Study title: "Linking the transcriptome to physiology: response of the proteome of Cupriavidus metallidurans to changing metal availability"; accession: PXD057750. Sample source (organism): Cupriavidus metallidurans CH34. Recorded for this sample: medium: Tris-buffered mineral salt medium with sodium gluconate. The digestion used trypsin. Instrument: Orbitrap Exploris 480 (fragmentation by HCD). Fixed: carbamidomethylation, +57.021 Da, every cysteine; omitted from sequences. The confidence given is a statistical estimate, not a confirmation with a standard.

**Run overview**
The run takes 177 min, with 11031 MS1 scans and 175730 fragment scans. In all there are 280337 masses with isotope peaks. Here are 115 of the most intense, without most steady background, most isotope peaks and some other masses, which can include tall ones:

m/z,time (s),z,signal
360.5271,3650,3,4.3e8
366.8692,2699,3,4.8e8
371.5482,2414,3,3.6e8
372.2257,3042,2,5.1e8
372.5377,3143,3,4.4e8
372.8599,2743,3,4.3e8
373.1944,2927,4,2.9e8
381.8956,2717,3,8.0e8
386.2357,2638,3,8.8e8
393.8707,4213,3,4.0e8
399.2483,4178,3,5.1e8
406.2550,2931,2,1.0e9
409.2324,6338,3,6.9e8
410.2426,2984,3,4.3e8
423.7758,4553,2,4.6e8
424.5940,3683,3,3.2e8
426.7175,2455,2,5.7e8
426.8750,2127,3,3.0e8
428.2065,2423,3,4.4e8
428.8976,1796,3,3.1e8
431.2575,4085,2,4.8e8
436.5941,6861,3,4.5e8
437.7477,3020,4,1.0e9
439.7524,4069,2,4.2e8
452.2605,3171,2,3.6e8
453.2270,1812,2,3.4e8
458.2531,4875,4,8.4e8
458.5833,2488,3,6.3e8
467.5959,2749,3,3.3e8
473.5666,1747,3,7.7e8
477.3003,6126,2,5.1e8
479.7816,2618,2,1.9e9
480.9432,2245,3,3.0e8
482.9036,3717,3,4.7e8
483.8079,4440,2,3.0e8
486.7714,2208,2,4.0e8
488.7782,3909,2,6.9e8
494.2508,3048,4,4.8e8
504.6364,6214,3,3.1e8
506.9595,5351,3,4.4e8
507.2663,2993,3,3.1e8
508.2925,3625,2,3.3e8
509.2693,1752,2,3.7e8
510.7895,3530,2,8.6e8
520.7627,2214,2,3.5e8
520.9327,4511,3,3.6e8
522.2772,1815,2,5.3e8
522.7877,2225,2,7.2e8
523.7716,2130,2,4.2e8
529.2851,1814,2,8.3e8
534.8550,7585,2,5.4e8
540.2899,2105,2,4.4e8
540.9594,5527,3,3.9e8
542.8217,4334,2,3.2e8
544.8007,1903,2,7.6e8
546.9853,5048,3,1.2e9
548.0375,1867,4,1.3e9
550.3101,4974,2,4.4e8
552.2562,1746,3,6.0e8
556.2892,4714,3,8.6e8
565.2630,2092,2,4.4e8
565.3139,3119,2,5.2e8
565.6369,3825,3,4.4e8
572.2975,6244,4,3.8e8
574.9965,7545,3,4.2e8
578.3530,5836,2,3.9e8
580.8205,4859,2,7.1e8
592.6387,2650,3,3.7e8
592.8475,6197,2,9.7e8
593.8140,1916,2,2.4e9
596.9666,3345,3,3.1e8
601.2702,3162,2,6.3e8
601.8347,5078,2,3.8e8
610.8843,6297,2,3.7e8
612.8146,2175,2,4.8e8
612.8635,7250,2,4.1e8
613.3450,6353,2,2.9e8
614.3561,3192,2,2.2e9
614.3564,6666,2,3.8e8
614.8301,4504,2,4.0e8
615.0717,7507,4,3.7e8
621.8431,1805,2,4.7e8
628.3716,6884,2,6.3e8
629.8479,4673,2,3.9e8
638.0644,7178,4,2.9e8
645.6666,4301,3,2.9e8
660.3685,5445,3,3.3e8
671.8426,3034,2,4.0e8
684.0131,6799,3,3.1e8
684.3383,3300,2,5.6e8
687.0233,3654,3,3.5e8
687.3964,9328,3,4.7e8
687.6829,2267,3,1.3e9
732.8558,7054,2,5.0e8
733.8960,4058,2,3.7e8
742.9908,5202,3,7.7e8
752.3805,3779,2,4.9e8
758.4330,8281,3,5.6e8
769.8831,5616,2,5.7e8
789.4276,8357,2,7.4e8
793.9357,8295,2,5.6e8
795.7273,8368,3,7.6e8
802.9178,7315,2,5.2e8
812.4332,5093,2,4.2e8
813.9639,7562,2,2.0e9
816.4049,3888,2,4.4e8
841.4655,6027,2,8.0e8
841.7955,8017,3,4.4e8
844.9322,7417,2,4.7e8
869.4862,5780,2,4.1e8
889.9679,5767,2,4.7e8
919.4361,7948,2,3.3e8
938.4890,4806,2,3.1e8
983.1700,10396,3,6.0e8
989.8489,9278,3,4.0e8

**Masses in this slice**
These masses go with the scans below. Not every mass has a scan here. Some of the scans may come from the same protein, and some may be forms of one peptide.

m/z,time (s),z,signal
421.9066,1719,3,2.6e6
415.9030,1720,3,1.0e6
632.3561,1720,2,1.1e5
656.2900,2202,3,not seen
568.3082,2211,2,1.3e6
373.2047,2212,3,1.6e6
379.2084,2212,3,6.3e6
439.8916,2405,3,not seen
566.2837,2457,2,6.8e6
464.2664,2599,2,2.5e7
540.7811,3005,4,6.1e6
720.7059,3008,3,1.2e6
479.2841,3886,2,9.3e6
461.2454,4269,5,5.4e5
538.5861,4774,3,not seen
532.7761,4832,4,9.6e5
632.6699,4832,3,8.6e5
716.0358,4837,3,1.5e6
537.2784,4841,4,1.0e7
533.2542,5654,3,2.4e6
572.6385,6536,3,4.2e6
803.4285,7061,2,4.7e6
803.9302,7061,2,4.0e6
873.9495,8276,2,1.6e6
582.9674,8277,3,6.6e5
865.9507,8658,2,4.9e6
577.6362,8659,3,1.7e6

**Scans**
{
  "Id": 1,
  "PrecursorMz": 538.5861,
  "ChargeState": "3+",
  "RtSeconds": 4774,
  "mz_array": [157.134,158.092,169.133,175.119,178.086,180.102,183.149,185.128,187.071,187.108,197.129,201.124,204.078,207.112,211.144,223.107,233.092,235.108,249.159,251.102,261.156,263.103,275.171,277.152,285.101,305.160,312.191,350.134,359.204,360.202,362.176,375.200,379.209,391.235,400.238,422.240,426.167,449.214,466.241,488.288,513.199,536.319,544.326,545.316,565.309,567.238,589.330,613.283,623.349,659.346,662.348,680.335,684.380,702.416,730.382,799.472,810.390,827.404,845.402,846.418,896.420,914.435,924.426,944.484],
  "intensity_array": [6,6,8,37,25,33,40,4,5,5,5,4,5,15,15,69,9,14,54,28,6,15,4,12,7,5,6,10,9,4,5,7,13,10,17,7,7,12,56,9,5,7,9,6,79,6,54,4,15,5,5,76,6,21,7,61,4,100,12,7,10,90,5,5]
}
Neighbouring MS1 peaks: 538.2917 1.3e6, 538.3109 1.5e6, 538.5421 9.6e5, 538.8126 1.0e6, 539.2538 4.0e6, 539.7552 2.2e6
Assignment: HM(ox)PGGAFTDYVFGAK
Confidence: good, 90%
From: Ferredoxin:Oxidoreductase FAD/NAD(P)-binding:Oxidoreductase FAD-binding region (Rmet_2861, Q1LJE2)
Identified fragments: 201.12: y_2-NH3, 261.16: y_5^2, 275.17: y_3, 285.10: b_2, 422.24: y_4, 567.24: b_6, 684.38: y_6
Likely also present: YSFDVSGFR (2+), giving 175.12: y_1, 251.10: b_2, 379.21: y_3, 466.24: y_4, 513.20: b_4, 565.31: y_5, 680.34: y_6, 827.40: y_7, 914.44: y_8

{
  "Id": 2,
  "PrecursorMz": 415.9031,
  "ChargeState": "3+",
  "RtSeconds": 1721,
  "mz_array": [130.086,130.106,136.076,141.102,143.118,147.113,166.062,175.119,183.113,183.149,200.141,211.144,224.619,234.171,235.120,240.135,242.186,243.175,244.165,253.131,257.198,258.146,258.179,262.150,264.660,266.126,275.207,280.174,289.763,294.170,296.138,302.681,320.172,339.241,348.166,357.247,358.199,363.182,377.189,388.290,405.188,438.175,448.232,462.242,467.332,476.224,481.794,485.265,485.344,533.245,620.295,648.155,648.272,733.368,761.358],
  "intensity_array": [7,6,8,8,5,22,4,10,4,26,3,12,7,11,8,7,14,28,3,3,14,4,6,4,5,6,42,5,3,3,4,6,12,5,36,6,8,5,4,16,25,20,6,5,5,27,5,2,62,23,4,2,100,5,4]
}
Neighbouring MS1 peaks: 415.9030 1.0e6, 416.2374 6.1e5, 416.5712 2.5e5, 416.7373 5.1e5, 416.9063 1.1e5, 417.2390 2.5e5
Assignment: (pyro)-EVHGAGDIPIKK
Confidence: fair, 70%
From: Ferredoxin:Oxidoreductase FAD/NAD(P)-binding:Oxidoreductase FAD-binding region (Rmet_2861, Q1LJE2), if the peptide is right
Identified fragments: 130.09: y_1-NH3, 147.11: y_1, 183.11: a_2, 183.15: IP-CO internal, 211.14: IP internal, 242.19: IK internal, 243.18: y_4^2, 257.20: y_2-H2O, 258.18: y_2-NH3, 266.13: HGA internal, 275.21: y_2, 320.17: a_3, 339.24: PIK internal, 348.17: b_3, 388.29: y_3, 405.19: b_4, 448.23: a_5, 467.33: y_4-H2O, 476.22: b_5, 485.34: y_4, 533.25: b_6, 648.27: b_7, 761.36: b_8

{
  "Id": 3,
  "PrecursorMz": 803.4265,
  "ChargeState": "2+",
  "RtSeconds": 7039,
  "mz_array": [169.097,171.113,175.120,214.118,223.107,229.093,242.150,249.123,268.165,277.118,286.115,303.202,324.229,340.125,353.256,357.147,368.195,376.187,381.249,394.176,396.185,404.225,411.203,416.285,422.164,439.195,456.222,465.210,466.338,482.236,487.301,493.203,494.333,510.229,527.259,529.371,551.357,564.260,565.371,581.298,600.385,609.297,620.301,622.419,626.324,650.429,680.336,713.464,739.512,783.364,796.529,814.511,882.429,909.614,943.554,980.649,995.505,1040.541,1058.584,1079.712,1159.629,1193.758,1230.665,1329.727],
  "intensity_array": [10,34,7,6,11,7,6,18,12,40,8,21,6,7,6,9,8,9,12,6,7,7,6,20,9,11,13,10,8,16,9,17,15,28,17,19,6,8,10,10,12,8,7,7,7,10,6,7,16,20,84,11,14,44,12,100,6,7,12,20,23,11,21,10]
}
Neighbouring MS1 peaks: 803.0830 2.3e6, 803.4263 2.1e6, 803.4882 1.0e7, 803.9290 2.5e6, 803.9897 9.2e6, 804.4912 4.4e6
Assignment: FEVATDETILGAALR
Confidence: firm, 99%
From: Ferredoxin:Oxidoreductase FAD/NAD(P)-binding:Oxidoreductase FAD-binding region (Rmet_2861, Q1LJE2)
Identified fragments: 175.12: y_1, 249.12: a_2, 277.12: b_2, 376.19: b_3, 487.30: y_5, 600.39: y_6, 713.46: y_7, 814.51: y_8, 943.55: y_9, 1058.58: y_10, 1159.63: y_11, 1230.67: y_12, 1329.73: y_13
Likely also present: VAAGNNVAIGPILLGVK (2+), giving 171.11: b_2, 242.15: b_3, 303.20: y_3, 416.29: y_4, 527.26: b_6, 529.37: y_5, 626.32: b_7, 796.53: y_8, 909.61: y_9, 980.65: y_10, 1079.71: y_11, 1193.76: y_12

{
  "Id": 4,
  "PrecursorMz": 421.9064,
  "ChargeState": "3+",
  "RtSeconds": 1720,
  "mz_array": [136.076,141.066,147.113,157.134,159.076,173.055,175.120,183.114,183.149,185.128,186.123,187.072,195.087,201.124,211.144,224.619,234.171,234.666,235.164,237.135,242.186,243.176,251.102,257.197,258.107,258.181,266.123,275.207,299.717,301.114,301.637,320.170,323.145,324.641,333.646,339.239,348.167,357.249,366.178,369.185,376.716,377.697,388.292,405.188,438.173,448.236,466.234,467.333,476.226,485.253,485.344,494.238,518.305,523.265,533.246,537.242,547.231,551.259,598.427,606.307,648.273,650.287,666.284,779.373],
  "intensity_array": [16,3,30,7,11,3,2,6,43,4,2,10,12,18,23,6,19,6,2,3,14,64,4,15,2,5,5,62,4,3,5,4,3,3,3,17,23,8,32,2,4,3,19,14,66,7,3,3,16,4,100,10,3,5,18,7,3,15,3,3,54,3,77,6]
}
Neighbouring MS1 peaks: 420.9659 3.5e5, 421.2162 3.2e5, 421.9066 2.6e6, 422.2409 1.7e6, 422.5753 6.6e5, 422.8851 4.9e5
Assignment: EVHGAGDIPIKK
Confidence: firm, 99%
From: Ferredoxin:Oxidoreductase FAD/NAD(P)-binding:Oxidoreductase FAD-binding region (Rmet_2861, Q1LJE2)
Identified fragments: 147.11: y_1, 173.06: GD internal, 183.15: IP-CO internal, 195.09: HG internal, 201.12: a_2, 211.14: IP internal, 234.67: y_4-NH3^2, 237.14: VH internal, 242.19: IK internal, 243.18: y_4^2, 257.20: y_2-H2O, 258.18: y_2-NH3, 266.12: HGA internal, 275.21: y_2, 299.72: y_5^2, 301.11: GAGD internal, 323.15: HGAG internal, 324.64: b_7-H2O^2, 333.65: b_7^2, 339.24: PIK internal, 348.17: b_3-H2O, 366.18: b_3, 388.29: y_3, 405.19: b_4-H2O, 467.33: y_4-H2O, 476.23: b_5-H2O, 485.34: y_4, 494.24: b_5, 518.31: y_10^2, 523.27: a_6, 533.25: b_6-H2O, 551.26: b_6, 598.43: y_5, 648.27: b_7-H2O, 666.28: b_7, 779.37: b_8

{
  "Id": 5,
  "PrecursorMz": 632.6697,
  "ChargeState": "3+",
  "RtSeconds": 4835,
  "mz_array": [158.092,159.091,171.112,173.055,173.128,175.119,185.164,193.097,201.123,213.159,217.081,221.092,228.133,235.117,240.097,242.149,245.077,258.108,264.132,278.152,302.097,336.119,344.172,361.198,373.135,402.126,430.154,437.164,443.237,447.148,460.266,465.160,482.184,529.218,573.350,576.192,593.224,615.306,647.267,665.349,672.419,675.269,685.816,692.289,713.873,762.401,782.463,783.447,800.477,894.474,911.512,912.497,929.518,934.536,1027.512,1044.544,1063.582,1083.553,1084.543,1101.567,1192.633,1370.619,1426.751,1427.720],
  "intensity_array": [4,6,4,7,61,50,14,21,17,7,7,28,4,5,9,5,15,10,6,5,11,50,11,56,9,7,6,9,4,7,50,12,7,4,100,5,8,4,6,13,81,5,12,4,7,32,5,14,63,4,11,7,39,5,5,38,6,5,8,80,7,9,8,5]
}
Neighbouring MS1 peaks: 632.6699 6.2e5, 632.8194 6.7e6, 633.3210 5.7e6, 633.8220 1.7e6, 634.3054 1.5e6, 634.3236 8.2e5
Assignment: SIATPPHEEGPIELHIR
Confidence: firm, 99%
From: Ferredoxin:Oxidoreductase FAD/NAD(P)-binding:Oxidoreductase FAD-binding region (Rmet_2861, Q1LJE2)
Identified fragments: 158.09: y_1-NH3, 173.13: a_2, 175.12: y_1, 201.12: b_2, 615.31: b_12^2, 665.35: y_11^2, 713.87: y_12^2, 762.40: y_13^2, 934.54: y_8, 1063.58: y_9, 1192.63: y_10, 1426.75: y_12

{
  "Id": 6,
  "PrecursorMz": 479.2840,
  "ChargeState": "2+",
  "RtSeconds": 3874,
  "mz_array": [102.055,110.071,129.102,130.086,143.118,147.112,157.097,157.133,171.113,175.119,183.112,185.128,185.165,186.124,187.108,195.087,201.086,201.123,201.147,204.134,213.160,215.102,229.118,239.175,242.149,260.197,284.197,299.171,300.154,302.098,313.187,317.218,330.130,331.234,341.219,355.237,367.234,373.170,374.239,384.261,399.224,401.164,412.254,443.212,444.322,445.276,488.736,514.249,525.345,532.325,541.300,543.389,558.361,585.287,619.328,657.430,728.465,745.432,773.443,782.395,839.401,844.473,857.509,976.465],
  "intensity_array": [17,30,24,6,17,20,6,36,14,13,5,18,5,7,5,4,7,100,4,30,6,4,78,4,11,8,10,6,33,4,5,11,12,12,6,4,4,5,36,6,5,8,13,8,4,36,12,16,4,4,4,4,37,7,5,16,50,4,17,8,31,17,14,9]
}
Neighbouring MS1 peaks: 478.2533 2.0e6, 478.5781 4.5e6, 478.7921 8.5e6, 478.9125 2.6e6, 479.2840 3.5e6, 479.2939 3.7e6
Assignment: LADDVIAIK
Confidence: firm, 99%
From: Ferredoxin:Oxidoreductase FAD/NAD(P)-binding:Oxidoreductase FAD-binding region (Rmet_2861, Q1LJE2)
Identified fragments: 129.10: y_1-H2O, 130.09: y_1-NH3, 147.11: y_1, 157.13: a_2, 185.13: b_2, 260.20: y_2, 300.15: b_3, 331.23: y_3, 444.32: y_4, 514.25: b_5, 543.39: y_5, 773.44: y_7, 844.47: y_8
Likely also present: VEAVLAGLGK (2+), giving 204.13: y_2, 229.12: b_2, 317.22: y_3, 374.24: y_4, 399.22: b_4, 445.28: y_5, 558.36: y_6, 657.43: y_7, 728.47: y_8, 857.51: y_9

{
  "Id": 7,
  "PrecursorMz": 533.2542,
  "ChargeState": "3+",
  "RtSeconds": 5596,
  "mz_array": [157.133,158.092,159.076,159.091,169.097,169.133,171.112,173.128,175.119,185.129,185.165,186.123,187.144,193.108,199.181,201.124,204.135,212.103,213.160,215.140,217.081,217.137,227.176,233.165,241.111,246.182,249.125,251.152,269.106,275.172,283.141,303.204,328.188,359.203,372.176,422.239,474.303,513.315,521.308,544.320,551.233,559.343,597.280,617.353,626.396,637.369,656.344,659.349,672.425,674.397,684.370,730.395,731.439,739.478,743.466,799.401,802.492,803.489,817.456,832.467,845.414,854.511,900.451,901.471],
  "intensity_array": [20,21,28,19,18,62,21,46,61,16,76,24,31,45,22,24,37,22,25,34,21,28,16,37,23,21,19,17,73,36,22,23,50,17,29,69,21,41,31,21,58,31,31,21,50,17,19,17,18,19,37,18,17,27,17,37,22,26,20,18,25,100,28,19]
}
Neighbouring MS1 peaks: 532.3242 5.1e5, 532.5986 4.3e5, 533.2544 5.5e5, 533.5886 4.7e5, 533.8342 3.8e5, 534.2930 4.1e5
Against scan 1, this peptide measures about 16.00 Da lighter. Shared peaks include that scan's y_3, y_4 and y_6. Moved by the same mass: scan 1's b_2 to 269.11, b_6 to 551.23.
Assignment: HMPGGAFTDYVFGAK
Confidence: firm, 99%
From: Ferredoxin:Oxidoreductase FAD/NAD(P)-binding:Oxidoreductase FAD-binding region (Rmet_2861, Q1LJE2)
Identified fragments: 201.12: y_2-NH3, 212.10: PGG internal, 241.11: a_2, 269.11: b_2, 275.17: y_3, 283.14: PGGA internal, 422.24: y_4, 521.31: y_5, 551.23: b_6, 684.37: y_6, 799.40: y_7, 900.45: y_8
Likely also present: IVDIIAPIGR (2+), giving 175.12: y_1, 213.16: b_2, 328.19: b_3, 513.32: y_5, 626.40: y_6, 739.48: y_7, 854.51: y_8

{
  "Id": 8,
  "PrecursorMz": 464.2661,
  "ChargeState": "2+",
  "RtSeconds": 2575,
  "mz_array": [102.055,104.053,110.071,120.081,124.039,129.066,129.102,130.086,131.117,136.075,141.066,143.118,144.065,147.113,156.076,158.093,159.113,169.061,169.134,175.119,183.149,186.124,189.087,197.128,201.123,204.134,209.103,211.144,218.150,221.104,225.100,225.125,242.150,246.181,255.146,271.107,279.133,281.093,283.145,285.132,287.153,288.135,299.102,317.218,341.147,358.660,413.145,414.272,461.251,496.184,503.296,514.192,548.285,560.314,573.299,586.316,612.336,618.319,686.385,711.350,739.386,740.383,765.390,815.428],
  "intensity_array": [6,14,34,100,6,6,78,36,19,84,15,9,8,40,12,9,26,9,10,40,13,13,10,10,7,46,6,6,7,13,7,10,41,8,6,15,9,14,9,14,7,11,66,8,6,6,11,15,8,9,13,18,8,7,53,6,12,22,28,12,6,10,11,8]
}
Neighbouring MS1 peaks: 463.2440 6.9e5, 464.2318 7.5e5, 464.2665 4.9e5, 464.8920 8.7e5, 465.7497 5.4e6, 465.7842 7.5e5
Assignment: LQLPATER
Confidence: tentative, 40%
From: Ferredoxin:Oxidoreductase FAD/NAD(P)-binding:Oxidoreductase FAD-binding region (Rmet_2861, Q1LJE2), if the peptide is right
Identified fragments: 102.06: imm. E, 158.09: y_1-NH3, 175.12: y_1, 225.13: b_2-NH3, 242.15: b_2, 287.15: y_5^2, 573.30: y_5, 686.39: y_6

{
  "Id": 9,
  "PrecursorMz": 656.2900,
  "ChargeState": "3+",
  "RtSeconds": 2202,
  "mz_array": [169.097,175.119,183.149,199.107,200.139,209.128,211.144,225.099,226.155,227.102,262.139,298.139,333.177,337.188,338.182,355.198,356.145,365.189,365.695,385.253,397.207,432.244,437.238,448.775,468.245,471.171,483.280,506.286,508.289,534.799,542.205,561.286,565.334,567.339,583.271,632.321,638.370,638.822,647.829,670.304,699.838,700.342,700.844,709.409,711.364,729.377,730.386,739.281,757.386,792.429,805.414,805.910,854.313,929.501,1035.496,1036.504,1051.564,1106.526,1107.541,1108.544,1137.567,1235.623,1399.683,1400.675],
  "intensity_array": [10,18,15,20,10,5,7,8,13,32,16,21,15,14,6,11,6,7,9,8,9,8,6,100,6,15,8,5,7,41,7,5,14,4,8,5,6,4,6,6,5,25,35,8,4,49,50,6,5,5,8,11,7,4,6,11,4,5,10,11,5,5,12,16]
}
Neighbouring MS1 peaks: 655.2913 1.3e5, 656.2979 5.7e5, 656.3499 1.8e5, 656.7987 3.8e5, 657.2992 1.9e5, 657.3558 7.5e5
Assignment: HSIGLPYGCKN(deam)GACGSCK
Confidence: tentative, 50%
From: Ferredoxin:Oxidoreductase FAD/NAD(P)-binding:Oxidoreductase FAD-binding region (Rmet_2861, Q1LJE2), if the peptide is right
Identified fragments: 225.10: b_2, 338.18: b_3, 508.29: b_5, 670.30: b_13-NH3^2, 739.28: y_7, 854.31: y_8

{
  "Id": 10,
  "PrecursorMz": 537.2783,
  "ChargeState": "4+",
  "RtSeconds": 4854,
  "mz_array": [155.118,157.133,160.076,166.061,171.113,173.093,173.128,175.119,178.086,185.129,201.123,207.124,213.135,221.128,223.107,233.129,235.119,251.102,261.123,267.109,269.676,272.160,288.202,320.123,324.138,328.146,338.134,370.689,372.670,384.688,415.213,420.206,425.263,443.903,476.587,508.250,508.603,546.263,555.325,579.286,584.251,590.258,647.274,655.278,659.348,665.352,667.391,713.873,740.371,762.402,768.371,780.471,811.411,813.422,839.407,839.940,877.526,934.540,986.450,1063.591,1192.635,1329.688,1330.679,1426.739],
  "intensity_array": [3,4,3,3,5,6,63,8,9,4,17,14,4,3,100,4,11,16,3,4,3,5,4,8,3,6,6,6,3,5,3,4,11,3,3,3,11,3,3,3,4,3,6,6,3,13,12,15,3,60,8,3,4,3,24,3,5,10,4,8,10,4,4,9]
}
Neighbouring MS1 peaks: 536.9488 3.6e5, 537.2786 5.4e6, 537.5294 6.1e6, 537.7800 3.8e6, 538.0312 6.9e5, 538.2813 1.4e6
Against scan 5, this peptide measures about 250.10 Da heavier. Shared peaks include scan 5's y_1, y_8, y_9, y_10, y_11^2, y_12, y_12^2 and y_13^2.
Assignment: SYSIATPPHEEGPIELHIR
Confidence: firm, 99%
From: Ferredoxin:Oxidoreductase FAD/NAD(P)-binding:Oxidoreductase FAD-binding region (Rmet_2861, Q1LJE2)
Identified fragments: 157.13: IA-CO internal, 173.09: AT internal, 173.13: SI-CO internal, 175.12: y_1, 185.13: IA internal, 201.12: SI internal, 207.12: PH-CO internal, 213.14: y_3^2, 223.11: a_2, 235.12: PH internal, 251.10: b_2, 267.11: HE internal, 269.68: y_4^2, 272.16: SIA internal, 288.20: y_2, 320.12: b_3-H2O, 338.13: b_3, 425.26: y_3, 443.90: y_11^3, 508.60: y_13^3, 590.26: PPHEE internal, 647.27: PPHEEG internal, 665.35: y_11^2, 667.39: y_5, 713.87: y_12^2, 762.40: y_13^2, 780.47: y_6, 839.94: y_15-NH3^2, 877.53: y_7, 934.54: y_8, 1063.59: y_9, 1192.64: y_10, 1329.69: y_11, 1330.68: y_11 iso1, 1426.74: y_12

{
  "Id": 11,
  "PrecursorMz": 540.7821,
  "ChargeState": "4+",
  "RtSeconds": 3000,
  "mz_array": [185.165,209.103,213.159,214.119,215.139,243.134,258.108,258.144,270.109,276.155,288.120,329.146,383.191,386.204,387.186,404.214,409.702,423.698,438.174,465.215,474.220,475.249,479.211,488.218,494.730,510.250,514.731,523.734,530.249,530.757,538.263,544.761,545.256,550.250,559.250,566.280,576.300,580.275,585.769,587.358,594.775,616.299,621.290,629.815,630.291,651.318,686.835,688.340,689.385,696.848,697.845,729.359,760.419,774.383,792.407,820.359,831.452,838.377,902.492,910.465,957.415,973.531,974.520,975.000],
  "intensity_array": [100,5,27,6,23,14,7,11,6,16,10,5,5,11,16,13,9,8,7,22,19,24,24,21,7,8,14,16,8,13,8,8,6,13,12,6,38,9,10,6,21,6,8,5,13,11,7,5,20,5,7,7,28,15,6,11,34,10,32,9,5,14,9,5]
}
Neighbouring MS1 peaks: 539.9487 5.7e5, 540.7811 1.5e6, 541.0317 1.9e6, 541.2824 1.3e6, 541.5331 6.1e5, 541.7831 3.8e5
Assignment: VLEGTIHQGDHAAAALTAQEK
Confidence: firm, 99%
From: Ferredoxin:Oxidoreductase FAD/NAD(P)-binding:Oxidoreductase FAD-binding region (Rmet_2861, Q1LJE2)
Identified fragments: 185.17: a_2, 209.10: HA internal, 213.16: b_2, 214.12: AAA internal, 215.14: TI internal, 243.13: LE internal, 258.11: QE internal, 258.14: y_2-H2O, 270.11: EGT-H2O internal, 276.16: y_2, 288.12: EGT internal, 329.15: AQE internal, 386.20: y_3-H2O, 387.19: y_3-NH3, 404.21: y_3, 438.17: HQGD internal, 475.25: y_4, 576.30: y_5, 621.29: b_12-NH3^2, 629.82: b_12^2, 689.39: y_6, 696.85: y_14-H2O^2, 760.42: y_7, 774.38: y_15^2, 831.45: y_8, 902.49: y_9, 973.53: y_10

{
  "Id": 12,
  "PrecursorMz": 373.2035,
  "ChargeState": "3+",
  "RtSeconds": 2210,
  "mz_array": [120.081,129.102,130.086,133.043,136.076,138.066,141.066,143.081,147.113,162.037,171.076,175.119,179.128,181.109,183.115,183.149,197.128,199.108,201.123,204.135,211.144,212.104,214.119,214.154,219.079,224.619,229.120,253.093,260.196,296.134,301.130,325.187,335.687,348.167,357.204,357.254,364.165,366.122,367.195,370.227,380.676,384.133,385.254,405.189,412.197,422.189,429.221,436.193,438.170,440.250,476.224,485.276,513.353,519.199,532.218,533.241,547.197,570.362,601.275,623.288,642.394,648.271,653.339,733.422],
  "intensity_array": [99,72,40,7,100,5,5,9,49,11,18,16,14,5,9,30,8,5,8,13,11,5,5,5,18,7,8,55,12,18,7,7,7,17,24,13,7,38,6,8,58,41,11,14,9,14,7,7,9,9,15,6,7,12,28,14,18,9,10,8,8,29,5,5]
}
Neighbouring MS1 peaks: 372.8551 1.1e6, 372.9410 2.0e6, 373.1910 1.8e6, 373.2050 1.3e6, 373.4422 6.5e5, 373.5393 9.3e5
Assignment: no confident match

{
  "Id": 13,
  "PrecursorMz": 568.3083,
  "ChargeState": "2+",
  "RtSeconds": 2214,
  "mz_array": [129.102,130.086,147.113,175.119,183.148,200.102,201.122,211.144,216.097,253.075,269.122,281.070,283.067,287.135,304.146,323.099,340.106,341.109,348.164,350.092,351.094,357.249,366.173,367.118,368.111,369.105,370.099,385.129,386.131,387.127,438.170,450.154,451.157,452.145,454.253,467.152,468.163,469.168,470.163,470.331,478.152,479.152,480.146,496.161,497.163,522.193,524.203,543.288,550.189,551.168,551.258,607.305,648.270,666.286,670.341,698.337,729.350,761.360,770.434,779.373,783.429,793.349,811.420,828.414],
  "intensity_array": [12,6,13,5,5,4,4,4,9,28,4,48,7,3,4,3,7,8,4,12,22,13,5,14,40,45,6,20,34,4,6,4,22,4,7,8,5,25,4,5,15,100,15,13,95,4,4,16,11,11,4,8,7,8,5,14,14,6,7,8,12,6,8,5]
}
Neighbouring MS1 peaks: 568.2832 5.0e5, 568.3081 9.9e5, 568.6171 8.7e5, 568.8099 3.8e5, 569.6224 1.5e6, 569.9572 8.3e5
Relative to scan 4, the neutral mass is about 128.10 Da lighter. The peaks in common include that scan's b_3, b_6, b_7, b_8 and y_1. Shifted by that mass, divided by the ion's charge: scan 4's y_4 to 357.25 (y_3 here), y_5 to 470.33 (y_4 here), y_10^2 to 454.25 (y_9^2 here).
Assignment: EVHGAGDIPIK
Confidence: good, 90%
From: Ferredoxin:Oxidoreductase FAD/NAD(P)-binding:Oxidoreductase FAD-binding region (Rmet_2861, Q1LJE2)
Identified fragments: 129.10: y_1-H2O, 130.09: y_1-NH3, 147.11: y_1, 201.12: a_2, 348.16: b_3-H2O, 357.25: y_3, 366.17: b_3, 454.25: y_9^2, 470.33: y_4, 551.26: b_6, 648.27: b_7-H2O, 666.29: b_7, 761.36: b_8-H2O, 770.43: y_8, 779.37: b_8

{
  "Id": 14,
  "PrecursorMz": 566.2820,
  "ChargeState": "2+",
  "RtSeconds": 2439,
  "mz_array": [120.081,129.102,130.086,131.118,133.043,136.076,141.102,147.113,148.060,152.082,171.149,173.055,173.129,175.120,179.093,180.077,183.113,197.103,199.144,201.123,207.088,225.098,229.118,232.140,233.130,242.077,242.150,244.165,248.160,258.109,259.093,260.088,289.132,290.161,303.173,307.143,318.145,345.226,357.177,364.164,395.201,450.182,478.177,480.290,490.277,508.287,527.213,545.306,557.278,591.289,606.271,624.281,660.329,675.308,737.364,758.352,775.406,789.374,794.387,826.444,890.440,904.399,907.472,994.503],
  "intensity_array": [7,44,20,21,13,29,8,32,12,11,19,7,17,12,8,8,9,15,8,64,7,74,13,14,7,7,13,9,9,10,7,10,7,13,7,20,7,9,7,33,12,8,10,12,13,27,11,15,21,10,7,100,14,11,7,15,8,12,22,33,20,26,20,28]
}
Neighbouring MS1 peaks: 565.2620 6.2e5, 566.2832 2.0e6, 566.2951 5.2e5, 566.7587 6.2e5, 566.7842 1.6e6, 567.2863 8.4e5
Assignment: HSIGLPYGCK
Confidence: firm, 99%
From: Ferredoxin:Oxidoreductase FAD/NAD(P)-binding:Oxidoreductase FAD-binding region (Rmet_2861, Q1LJE2)
Identified fragments: 129.10: y_1-H2O, 130.09: y_1-NH3, 133.04: imm. C(cam), 136.08: imm. Y, 147.11: y_1, 173.13: SI-CO internal, 183.11: SI-H2O internal, 197.10: a_2, 201.12: SI internal, 207.09: b_2-H2O, 225.10: b_2, 289.13: y_2-H2O, 303.17: b_6^2, 307.14: y_2, 318.15: PYG internal, 364.16: y_3, 395.20: b_4, 478.18: PYGC internal, 480.29: a_5, 490.28: b_5-H2O, 508.29: b_5, 557.28: p-H2O^2, 624.28: y_5, 737.36: y_6, 794.39: y_7, 890.44: y_8-NH3, 907.47: y_8, 994.50: y_9
Likely also present: DLDEDAEIGR (2+), giving 175.12: y_1, 229.12: b_2, 232.14: y_2, 345.23: y_3, 545.31: y_5, 660.33: y_6, 789.37: y_7, 904.40: y_8

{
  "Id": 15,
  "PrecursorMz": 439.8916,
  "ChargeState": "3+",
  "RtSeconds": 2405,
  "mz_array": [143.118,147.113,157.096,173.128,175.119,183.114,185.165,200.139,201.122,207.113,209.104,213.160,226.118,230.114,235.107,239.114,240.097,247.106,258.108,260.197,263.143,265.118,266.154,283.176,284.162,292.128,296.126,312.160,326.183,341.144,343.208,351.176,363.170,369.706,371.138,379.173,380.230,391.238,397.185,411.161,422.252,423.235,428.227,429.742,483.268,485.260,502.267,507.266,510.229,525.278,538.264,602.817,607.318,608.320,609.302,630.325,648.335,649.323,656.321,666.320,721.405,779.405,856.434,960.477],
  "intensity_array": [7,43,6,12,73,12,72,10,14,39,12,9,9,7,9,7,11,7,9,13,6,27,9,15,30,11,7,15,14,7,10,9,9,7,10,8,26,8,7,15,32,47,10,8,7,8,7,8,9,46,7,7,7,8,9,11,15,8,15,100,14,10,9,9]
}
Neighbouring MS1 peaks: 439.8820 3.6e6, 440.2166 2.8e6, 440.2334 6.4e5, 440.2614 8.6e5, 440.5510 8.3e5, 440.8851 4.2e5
Assignment: AYQVTVMPSGHK
Confidence: firm, 99%
From: Ferredoxin:Oxidoreductase FAD/NAD(P)-binding:Oxidoreductase FAD-binding region (Rmet_2861, Q1LJE2)
Identified fragments: 147.11: y_1, 207.11: a_2, 235.11: b_2, 263.14: y_5^2, 363.17: b_3, 428.23: y_4, 507.27: y_5-H2O, 525.28: y_5, 656.32: y_6, 856.43: y_8

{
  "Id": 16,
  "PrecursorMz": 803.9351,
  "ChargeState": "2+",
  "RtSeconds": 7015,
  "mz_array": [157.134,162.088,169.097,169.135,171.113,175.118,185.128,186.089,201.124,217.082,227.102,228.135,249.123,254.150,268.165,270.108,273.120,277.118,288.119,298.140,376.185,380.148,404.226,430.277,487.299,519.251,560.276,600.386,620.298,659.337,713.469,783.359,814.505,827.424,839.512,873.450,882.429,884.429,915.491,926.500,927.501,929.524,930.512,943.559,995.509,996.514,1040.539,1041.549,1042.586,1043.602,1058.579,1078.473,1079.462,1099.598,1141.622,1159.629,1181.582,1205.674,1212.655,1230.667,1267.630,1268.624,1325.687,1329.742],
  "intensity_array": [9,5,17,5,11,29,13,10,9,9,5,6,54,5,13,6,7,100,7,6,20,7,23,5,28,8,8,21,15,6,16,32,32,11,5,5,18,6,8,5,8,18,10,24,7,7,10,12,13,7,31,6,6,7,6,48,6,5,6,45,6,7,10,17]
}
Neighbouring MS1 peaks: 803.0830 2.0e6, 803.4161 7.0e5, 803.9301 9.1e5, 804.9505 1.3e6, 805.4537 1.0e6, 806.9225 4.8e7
Assignment: FEVATDETILGAALR as its M+1 isotope
Confidence: good, 90%
From: Ferredoxin:Oxidoreductase FAD/NAD(P)-binding:Oxidoreductase FAD-binding region (Rmet_2861, Q1LJE2)
Identified fragments: 157.13: AL-CO internal, 171.11: VA internal, 175.12: y_1, 185.13: AL internal, 217.08: TD internal, 249.12: a_2, 270.11: ATD-H2O internal, 277.12: b_2, 288.12: ATD internal, 376.19: b_3, 430.28: y_4, 487.30: y_5, 600.39: y_6, 713.47: y_7, 814.51: y_8, 943.56: y_9, 1041.55: y_10-NH3, 1058.58: y_10, 1141.62: y_11-H2O, 1159.63: y_11, 1212.66: y_12-H2O, 1230.67: y_12, 1329.74: y_13

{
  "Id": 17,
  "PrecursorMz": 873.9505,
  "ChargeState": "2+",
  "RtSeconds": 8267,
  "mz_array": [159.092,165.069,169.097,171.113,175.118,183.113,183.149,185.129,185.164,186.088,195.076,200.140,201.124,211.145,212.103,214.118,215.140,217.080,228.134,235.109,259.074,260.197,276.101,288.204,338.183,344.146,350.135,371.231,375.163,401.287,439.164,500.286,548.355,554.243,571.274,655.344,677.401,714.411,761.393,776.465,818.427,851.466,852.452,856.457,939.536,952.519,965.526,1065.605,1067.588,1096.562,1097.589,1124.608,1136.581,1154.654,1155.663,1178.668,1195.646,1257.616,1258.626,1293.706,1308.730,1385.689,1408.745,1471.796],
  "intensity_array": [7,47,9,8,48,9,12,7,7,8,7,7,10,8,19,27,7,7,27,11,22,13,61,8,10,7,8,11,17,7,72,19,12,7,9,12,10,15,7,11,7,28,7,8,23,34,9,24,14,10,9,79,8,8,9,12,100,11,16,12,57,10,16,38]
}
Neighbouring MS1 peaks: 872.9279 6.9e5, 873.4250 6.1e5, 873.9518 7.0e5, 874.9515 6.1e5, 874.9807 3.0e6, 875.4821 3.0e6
Assignment: M(ox)QYLAGQYVEFLLR
Confidence: firm, 99%
From: Ferredoxin:Oxidoreductase FAD/NAD(P)-binding:Oxidoreductase FAD-binding region (Rmet_2861, Q1LJE2)
Identified fragments: 175.12: y_1, 185.13: LA internal, 186.09: GQ internal, 212.10: b_2-CH4SO, 259.07: b_2-NH3, 276.10: b_2, 288.20: y_2, 375.16: b_3-CH4SO, 401.29: y_3, 439.16: b_3, 548.36: y_4, 677.40: y_5, 776.47: y_6, 939.54: y_7, 1067.59: y_8, 1124.61: y_9, 1195.65: y_10, 1308.73: y_11, 1471.80: y_12

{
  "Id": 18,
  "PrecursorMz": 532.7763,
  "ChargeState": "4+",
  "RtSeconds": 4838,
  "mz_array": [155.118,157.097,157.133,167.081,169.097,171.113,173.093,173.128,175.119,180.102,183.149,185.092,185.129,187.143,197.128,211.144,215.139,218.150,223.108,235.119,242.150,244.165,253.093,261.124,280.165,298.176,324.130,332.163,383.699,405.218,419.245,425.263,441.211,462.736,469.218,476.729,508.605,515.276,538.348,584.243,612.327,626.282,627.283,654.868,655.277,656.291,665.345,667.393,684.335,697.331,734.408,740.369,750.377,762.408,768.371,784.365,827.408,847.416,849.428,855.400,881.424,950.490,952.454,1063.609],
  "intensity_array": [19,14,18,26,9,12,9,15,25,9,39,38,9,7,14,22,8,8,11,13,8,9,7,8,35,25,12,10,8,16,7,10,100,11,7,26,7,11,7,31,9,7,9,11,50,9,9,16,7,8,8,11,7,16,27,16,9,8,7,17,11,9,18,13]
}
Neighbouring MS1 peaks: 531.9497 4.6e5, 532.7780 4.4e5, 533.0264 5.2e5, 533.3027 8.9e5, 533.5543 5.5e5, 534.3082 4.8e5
Assignment: SYSIAT(-h2o)PPHEEGPIELHIR
Confidence: speculative, 20%
Alternative assignments: SYS(-h2o)IATPPHEEGPIELHIR - speculative, 10%; S(-h2o)YSIATPPHEEGPIELHIR - speculative, 10%
From: Ferredoxin:Oxidoreductase FAD/NAD(P)-binding:Oxidoreductase FAD-binding region (Rmet_2861, Q1LJE2), if the peptide is right
Identified fragments (first sequence): 175.12: y_1, 223.11: a_2, 425.26: y_3, 508.61: y_13^3, 538.35: y_4, 626.28: b_12^2, 665.35: y_11^2, 667.39: y_5, 684.34: b_7-H2O, 762.41: y_13^2, 1063.61: y_9

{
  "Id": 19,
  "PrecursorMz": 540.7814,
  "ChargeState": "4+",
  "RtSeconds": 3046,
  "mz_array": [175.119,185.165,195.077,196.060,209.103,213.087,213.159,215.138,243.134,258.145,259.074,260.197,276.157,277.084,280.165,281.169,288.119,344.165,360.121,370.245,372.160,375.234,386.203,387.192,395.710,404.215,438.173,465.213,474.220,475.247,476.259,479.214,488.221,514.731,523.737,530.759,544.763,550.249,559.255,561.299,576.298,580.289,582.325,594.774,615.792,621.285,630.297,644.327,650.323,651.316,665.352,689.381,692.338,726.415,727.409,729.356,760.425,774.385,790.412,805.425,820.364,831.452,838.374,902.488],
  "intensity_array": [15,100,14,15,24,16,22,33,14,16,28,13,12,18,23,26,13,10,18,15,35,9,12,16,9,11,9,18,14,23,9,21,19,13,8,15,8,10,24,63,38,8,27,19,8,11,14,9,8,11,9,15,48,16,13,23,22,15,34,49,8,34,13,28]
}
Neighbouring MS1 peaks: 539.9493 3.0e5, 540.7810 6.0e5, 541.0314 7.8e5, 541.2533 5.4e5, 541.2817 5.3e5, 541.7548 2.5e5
Same precursor as scan 11. Recurring here: scan 11's y_3, y_4, y_5, y_6, y_7, y_8, y_9 and y_15^2.
Assignment: VLEGTIHQGDHAAAALTAQEK
Confidence: firm, 99%
From: Ferredoxin:Oxidoreductase FAD/NAD(P)-binding:Oxidoreductase FAD-binding region (Rmet_2861, Q1LJE2)
Identified fragments: 185.17: a_2, 213.16: b_2, 258.15: y_2-H2O, 276.16: y_2, 288.12: EGT internal, 386.20: y_3-H2O, 387.19: y_3-NH3, 404.22: y_3, 438.17: HQGD internal, 475.25: y_4, 576.30: y_5, 689.38: y_6, 692.34: b_14-NH3^2, 760.43: y_7, 774.39: y_15^2, 831.45: y_8, 902.49: y_9
Likely also present: KAGLPDM(ox)VPAM(ox)TINK (3+), giving 370.25: b_4, 582.33: b_6, 729.36: b_7, 790.41: y_7

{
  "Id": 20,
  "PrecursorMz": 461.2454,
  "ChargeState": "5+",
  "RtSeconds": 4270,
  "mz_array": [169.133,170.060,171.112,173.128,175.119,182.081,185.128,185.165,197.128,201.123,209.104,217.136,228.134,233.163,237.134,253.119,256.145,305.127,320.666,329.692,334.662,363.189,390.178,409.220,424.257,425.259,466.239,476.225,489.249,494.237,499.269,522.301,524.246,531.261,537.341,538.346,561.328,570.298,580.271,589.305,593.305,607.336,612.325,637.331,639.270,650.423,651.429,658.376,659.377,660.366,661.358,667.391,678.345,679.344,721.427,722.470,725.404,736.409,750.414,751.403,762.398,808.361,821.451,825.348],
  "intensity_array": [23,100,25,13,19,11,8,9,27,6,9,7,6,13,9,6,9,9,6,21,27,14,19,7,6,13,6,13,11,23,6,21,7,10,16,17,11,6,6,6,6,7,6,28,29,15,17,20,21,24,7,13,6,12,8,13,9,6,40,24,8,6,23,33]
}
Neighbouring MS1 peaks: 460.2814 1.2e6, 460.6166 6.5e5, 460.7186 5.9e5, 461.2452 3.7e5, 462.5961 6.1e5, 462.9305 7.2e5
Compared with scan 10, this peptide measures about 156.11 Da heavier. Shared peaks include scan 10's y_1, y_3, y_5 and y_13^2. Shifted by that mass: that scan's b_3 to 494.24 (b_4 here).
Assignment: RSYSIATPPHEEGPIELHIR
Confidence: good, 90%
From: Ferredoxin:Oxidoreductase FAD/NAD(P)-binding:Oxidoreductase FAD-binding region (Rmet_2861, Q1LJE2)
Identified fragments: 175.12: y_1, 390.18: b_3-NH3, 425.26: y_3, 466.24: a_4, 476.23: b_4-H2O, 494.24: b_4, 538.35: y_4, 589.31: b_5-H2O, 667.39: y_5, 678.35: b_6, 762.40: y_13^2
Likely also present: VALDFVTR (2+), giving 171.11: b_2, 522.30: y_4, 637.33: y_5, 750.41: y_6, 821.45: y_7

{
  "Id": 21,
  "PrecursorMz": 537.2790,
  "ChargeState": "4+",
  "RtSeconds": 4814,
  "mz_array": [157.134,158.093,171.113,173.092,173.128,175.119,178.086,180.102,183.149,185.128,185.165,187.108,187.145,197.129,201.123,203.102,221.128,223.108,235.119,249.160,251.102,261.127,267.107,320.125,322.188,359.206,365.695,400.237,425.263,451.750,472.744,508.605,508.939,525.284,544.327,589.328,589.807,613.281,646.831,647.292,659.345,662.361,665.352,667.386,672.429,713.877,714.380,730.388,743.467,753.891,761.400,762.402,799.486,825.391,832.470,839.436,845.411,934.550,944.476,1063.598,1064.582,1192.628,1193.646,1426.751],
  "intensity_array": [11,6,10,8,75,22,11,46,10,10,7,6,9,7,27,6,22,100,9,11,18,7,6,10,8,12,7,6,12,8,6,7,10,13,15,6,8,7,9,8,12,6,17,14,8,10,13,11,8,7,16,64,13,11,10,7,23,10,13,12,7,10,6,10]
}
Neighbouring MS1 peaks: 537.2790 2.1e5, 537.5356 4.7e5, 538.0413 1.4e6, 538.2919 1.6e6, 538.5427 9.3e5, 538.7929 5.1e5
Same precursor as scan 10. Recurring here: scan 10's y_8, y_9, y_10, y_11^2, y_12, y_12^2, y_13^2 and y_13^3.
Assignment: SYSIATPPHEEGPIELHIR
Confidence: firm, 99%
From: Ferredoxin:Oxidoreductase FAD/NAD(P)-binding:Oxidoreductase FAD-binding region (Rmet_2861, Q1LJE2)
Identified fragments: 158.09: y_1-NH3, 175.12: y_1, 223.11: a_2, 251.10: b_2, 320.13: b_3-H2O, 425.26: y_3, 508.61: y_13^3, 508.94: y_13^3 iso1, 665.35: y_11^2, 667.39: y_5, 713.88: y_12^2, 714.38: y_12^2 iso1, 753.89: y_13-NH3^2, 762.40: y_13^2, 839.44: y_15-H2O^2, 934.55: y_8, 1063.60: y_9, 1192.63: y_10, 1426.75: y_12

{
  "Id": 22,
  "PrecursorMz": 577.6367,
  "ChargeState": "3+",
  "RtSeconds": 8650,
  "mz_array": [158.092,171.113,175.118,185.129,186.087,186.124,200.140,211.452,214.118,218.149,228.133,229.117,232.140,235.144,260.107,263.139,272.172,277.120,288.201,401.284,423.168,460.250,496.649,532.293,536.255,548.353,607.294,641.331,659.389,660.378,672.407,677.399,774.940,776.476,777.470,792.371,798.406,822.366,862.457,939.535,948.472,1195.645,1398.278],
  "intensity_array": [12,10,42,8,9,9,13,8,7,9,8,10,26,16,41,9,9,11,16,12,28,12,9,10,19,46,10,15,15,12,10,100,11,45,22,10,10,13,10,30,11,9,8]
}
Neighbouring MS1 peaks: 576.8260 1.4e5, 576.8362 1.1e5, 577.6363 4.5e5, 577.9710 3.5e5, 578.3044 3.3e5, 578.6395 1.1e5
Against scan 17, the neutral mass is about 16.00 Da lighter. Recurring here: scan 17's y_1, y_2, y_3, y_4, y_5, y_6, y_7 and y_10. Shifted by that mass: that scan's b_2 to 260.11, b_3 to 423.17.
Assignment: MQYLAGQYVEFLLR
Confidence: firm, 99%
From: Ferredoxin:Oxidoreductase FAD/NAD(P)-binding:Oxidoreductase FAD-binding region (Rmet_2861, Q1LJE2)
Identified fragments: 158.09: y_1-NH3, 175.12: y_1, 185.13: LA internal, 186.09: GQ internal, 229.12: VE internal, 235.14: YV-CO internal, 260.11: b_2, 263.14: YV internal, 277.12: EF internal, 288.20: y_2, 401.28: y_3, 423.17: b_3, 536.26: b_4, 548.35: y_4, 607.29: b_5, 659.39: y_5-H2O, 660.38: y_5-NH3, 677.40: y_5, 776.48: y_6, 792.37: b_7, 939.54: y_7, 1195.65: y_10

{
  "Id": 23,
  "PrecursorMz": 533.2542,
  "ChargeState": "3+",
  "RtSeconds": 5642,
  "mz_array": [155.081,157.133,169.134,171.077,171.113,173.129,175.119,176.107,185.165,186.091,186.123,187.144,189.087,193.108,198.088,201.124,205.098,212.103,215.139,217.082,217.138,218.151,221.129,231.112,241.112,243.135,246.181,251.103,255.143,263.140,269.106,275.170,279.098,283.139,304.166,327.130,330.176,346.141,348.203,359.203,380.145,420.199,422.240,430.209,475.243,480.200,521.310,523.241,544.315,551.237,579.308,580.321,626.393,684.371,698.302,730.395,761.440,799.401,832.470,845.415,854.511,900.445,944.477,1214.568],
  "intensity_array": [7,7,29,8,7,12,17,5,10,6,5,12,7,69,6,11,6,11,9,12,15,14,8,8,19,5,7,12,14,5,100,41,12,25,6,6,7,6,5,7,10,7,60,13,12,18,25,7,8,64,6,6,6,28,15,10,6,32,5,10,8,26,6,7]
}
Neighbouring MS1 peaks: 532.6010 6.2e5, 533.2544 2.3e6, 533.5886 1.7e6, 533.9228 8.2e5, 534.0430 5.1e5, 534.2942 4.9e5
Same precursor as scan 7. Shared peaks include scan 7's b_2, b_6, y_3, y_4, y_5, y_6, y_7 and y_8.
Assignment: HMPGGAFTDYVFGAK
Confidence: firm, 99%
From: Ferredoxin:Oxidoreductase FAD/NAD(P)-binding:Oxidoreductase FAD-binding region (Rmet_2861, Q1LJE2)
Identified fragments: 155.08: PG internal, 189.09: TD-CO internal, 201.12: y_2-NH3, 205.10: FG internal, 212.10: PGG internal, 217.08: TD internal, 218.15: y_2, 241.11: a_2, 251.10: DY-CO internal, 263.14: YV internal, 269.11: b_2, 275.17: y_3, 279.10: DY internal, 283.14: PGGA internal, 304.17: VFG internal, 380.15: TDY internal, 422.24: y_4, 430.21: PGGAF internal, 480.20: b_5, 521.31: y_5, 523.24: a_6, 551.24: b_6, 684.37: y_6, 698.30: b_7, 799.40: y_7, 900.45: y_8, 1214.57: y_12-H2O

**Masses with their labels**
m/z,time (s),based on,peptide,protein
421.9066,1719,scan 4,EVHGAGDIPIKK,Ferredoxin:Oxidoreductase FAD/NAD(P)-binding:Oxidoreductase FAD-binding region (Q1LJE2)
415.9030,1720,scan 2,(pyro)-EVHGAGDIPIKK (uncertain),"Ferredoxin:Oxidoreductase FAD/NAD(P)-binding:Oxidoreductase FAD-binding region (Q1LJE2), if the peptide is right"
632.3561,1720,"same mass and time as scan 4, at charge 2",EVHGAGDIPIKK,Ferredoxin:Oxidoreductase FAD/NAD(P)-binding:Oxidoreductase FAD-binding region (Q1LJE2)
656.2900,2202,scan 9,HSIGLPYGCKN(deam)GACGSCK (uncertain),"Ferredoxin:Oxidoreductase FAD/NAD(P)-binding:Oxidoreductase FAD-binding region (Q1LJE2), if the peptide is right"
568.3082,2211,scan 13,EVHGAGDIPIK,Ferredoxin:Oxidoreductase FAD/NAD(P)-binding:Oxidoreductase FAD-binding region (Q1LJE2)
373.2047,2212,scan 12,unknown,-
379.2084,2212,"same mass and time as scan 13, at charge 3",EVHGAGDIPIK,Ferredoxin:Oxidoreductase FAD/NAD(P)-binding:Oxidoreductase FAD-binding region (Q1LJE2)
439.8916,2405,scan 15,AYQVTVMPSGHK,Ferredoxin:Oxidoreductase FAD/NAD(P)-binding:Oxidoreductase FAD-binding region (Q1LJE2)
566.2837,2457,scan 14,HSIGLPYGCK,Ferredoxin:Oxidoreductase FAD/NAD(P)-binding:Oxidoreductase FAD-binding region (Q1LJE2)
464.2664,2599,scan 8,LQLPATER (only a guess),"Ferredoxin:Oxidoreductase FAD/NAD(P)-binding:Oxidoreductase FAD-binding region (Q1LJE2), if the peptide is right"
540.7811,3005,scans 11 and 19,VLEGTIHQGDHAAAALTAQEK,Ferredoxin:Oxidoreductase FAD/NAD(P)-binding:Oxidoreductase FAD-binding region (Q1LJE2)
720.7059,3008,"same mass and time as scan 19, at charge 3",VLEGTIHQGDHAAAALTAQEK,Ferredoxin:Oxidoreductase FAD/NAD(P)-binding:Oxidoreductase FAD-binding region (Q1LJE2)
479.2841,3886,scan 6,LADDVIAIK,Ferredoxin:Oxidoreductase FAD/NAD(P)-binding:Oxidoreductase FAD-binding region (Q1LJE2)
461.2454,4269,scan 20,RSYSIATPPHEEGPIELHIR,Ferredoxin:Oxidoreductase FAD/NAD(P)-binding:Oxidoreductase FAD-binding region (Q1LJE2)
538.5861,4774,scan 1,HM(ox)PGGAFTDYVFGAK,Ferredoxin:Oxidoreductase FAD/NAD(P)-binding:Oxidoreductase FAD-binding region (Q1LJE2)
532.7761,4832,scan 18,SYSIAT(-h2o)PPHEEGPIELHIR (only a guess),"Ferredoxin:Oxidoreductase FAD/NAD(P)-binding:Oxidoreductase FAD-binding region (Q1LJE2), if the peptide is right"
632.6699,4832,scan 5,SIATPPHEEGPIELHIR,Ferredoxin:Oxidoreductase FAD/NAD(P)-binding:Oxidoreductase FAD-binding region (Q1LJE2)
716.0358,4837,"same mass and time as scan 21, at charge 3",SYSIATPPHEEGPIELHIR,Ferredoxin:Oxidoreductase FAD/NAD(P)-binding:Oxidoreductase FAD-binding region (Q1LJE2)
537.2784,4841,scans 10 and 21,SYSIATPPHEEGPIELHIR,Ferredoxin:Oxidoreductase FAD/NAD(P)-binding:Oxidoreductase FAD-binding region (Q1LJE2)
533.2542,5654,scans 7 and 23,HMPGGAFTDYVFGAK,Ferredoxin:Oxidoreductase FAD/NAD(P)-binding:Oxidoreductase FAD-binding region (Q1LJE2)
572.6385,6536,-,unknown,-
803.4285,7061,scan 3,FEVATDETILGAALR,Ferredoxin:Oxidoreductase FAD/NAD(P)-binding:Oxidoreductase FAD-binding region (Q1LJE2)
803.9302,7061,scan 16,FEVATDETILGAALR as its M+1 isotope,Ferredoxin:Oxidoreductase FAD/NAD(P)-binding:Oxidoreductase FAD-binding region (Q1LJE2)
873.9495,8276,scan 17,M(ox)QYLAGQYVEFLLR,Ferredoxin:Oxidoreductase FAD/NAD(P)-binding:Oxidoreductase FAD-binding region (Q1LJE2)
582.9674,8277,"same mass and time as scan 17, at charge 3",M(ox)QYLAGQYVEFLLR,Ferredoxin:Oxidoreductase FAD/NAD(P)-binding:Oxidoreductase FAD-binding region (Q1LJE2)
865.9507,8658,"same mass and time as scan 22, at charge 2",MQYLAGQYVEFLLR,Ferredoxin:Oxidoreductase FAD/NAD(P)-binding:Oxidoreductase FAD-binding region (Q1LJE2)
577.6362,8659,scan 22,MQYLAGQYVEFLLR,Ferredoxin:Oxidoreductase FAD/NAD(P)-binding:Oxidoreductase FAD-binding region (Q1LJE2)

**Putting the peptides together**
- Scans 1, 3, 4, 5, 6, 7, 10, 11, 13, 14, 15, 16, 17, 19, 20, 21, 22 and 23: 12 peptides of Ferredoxin:Oxidoreductase FAD/NAD(P)-binding:Oxidoreductase FAD-binding region (Rmet_2861, Q1LJE2). These scans cover residues 2-38, 49-69, 91-102, 113-121, 130-143 and 148-182 of its 351 residues. Scans 2, 8, 9 and 18 may belong here too.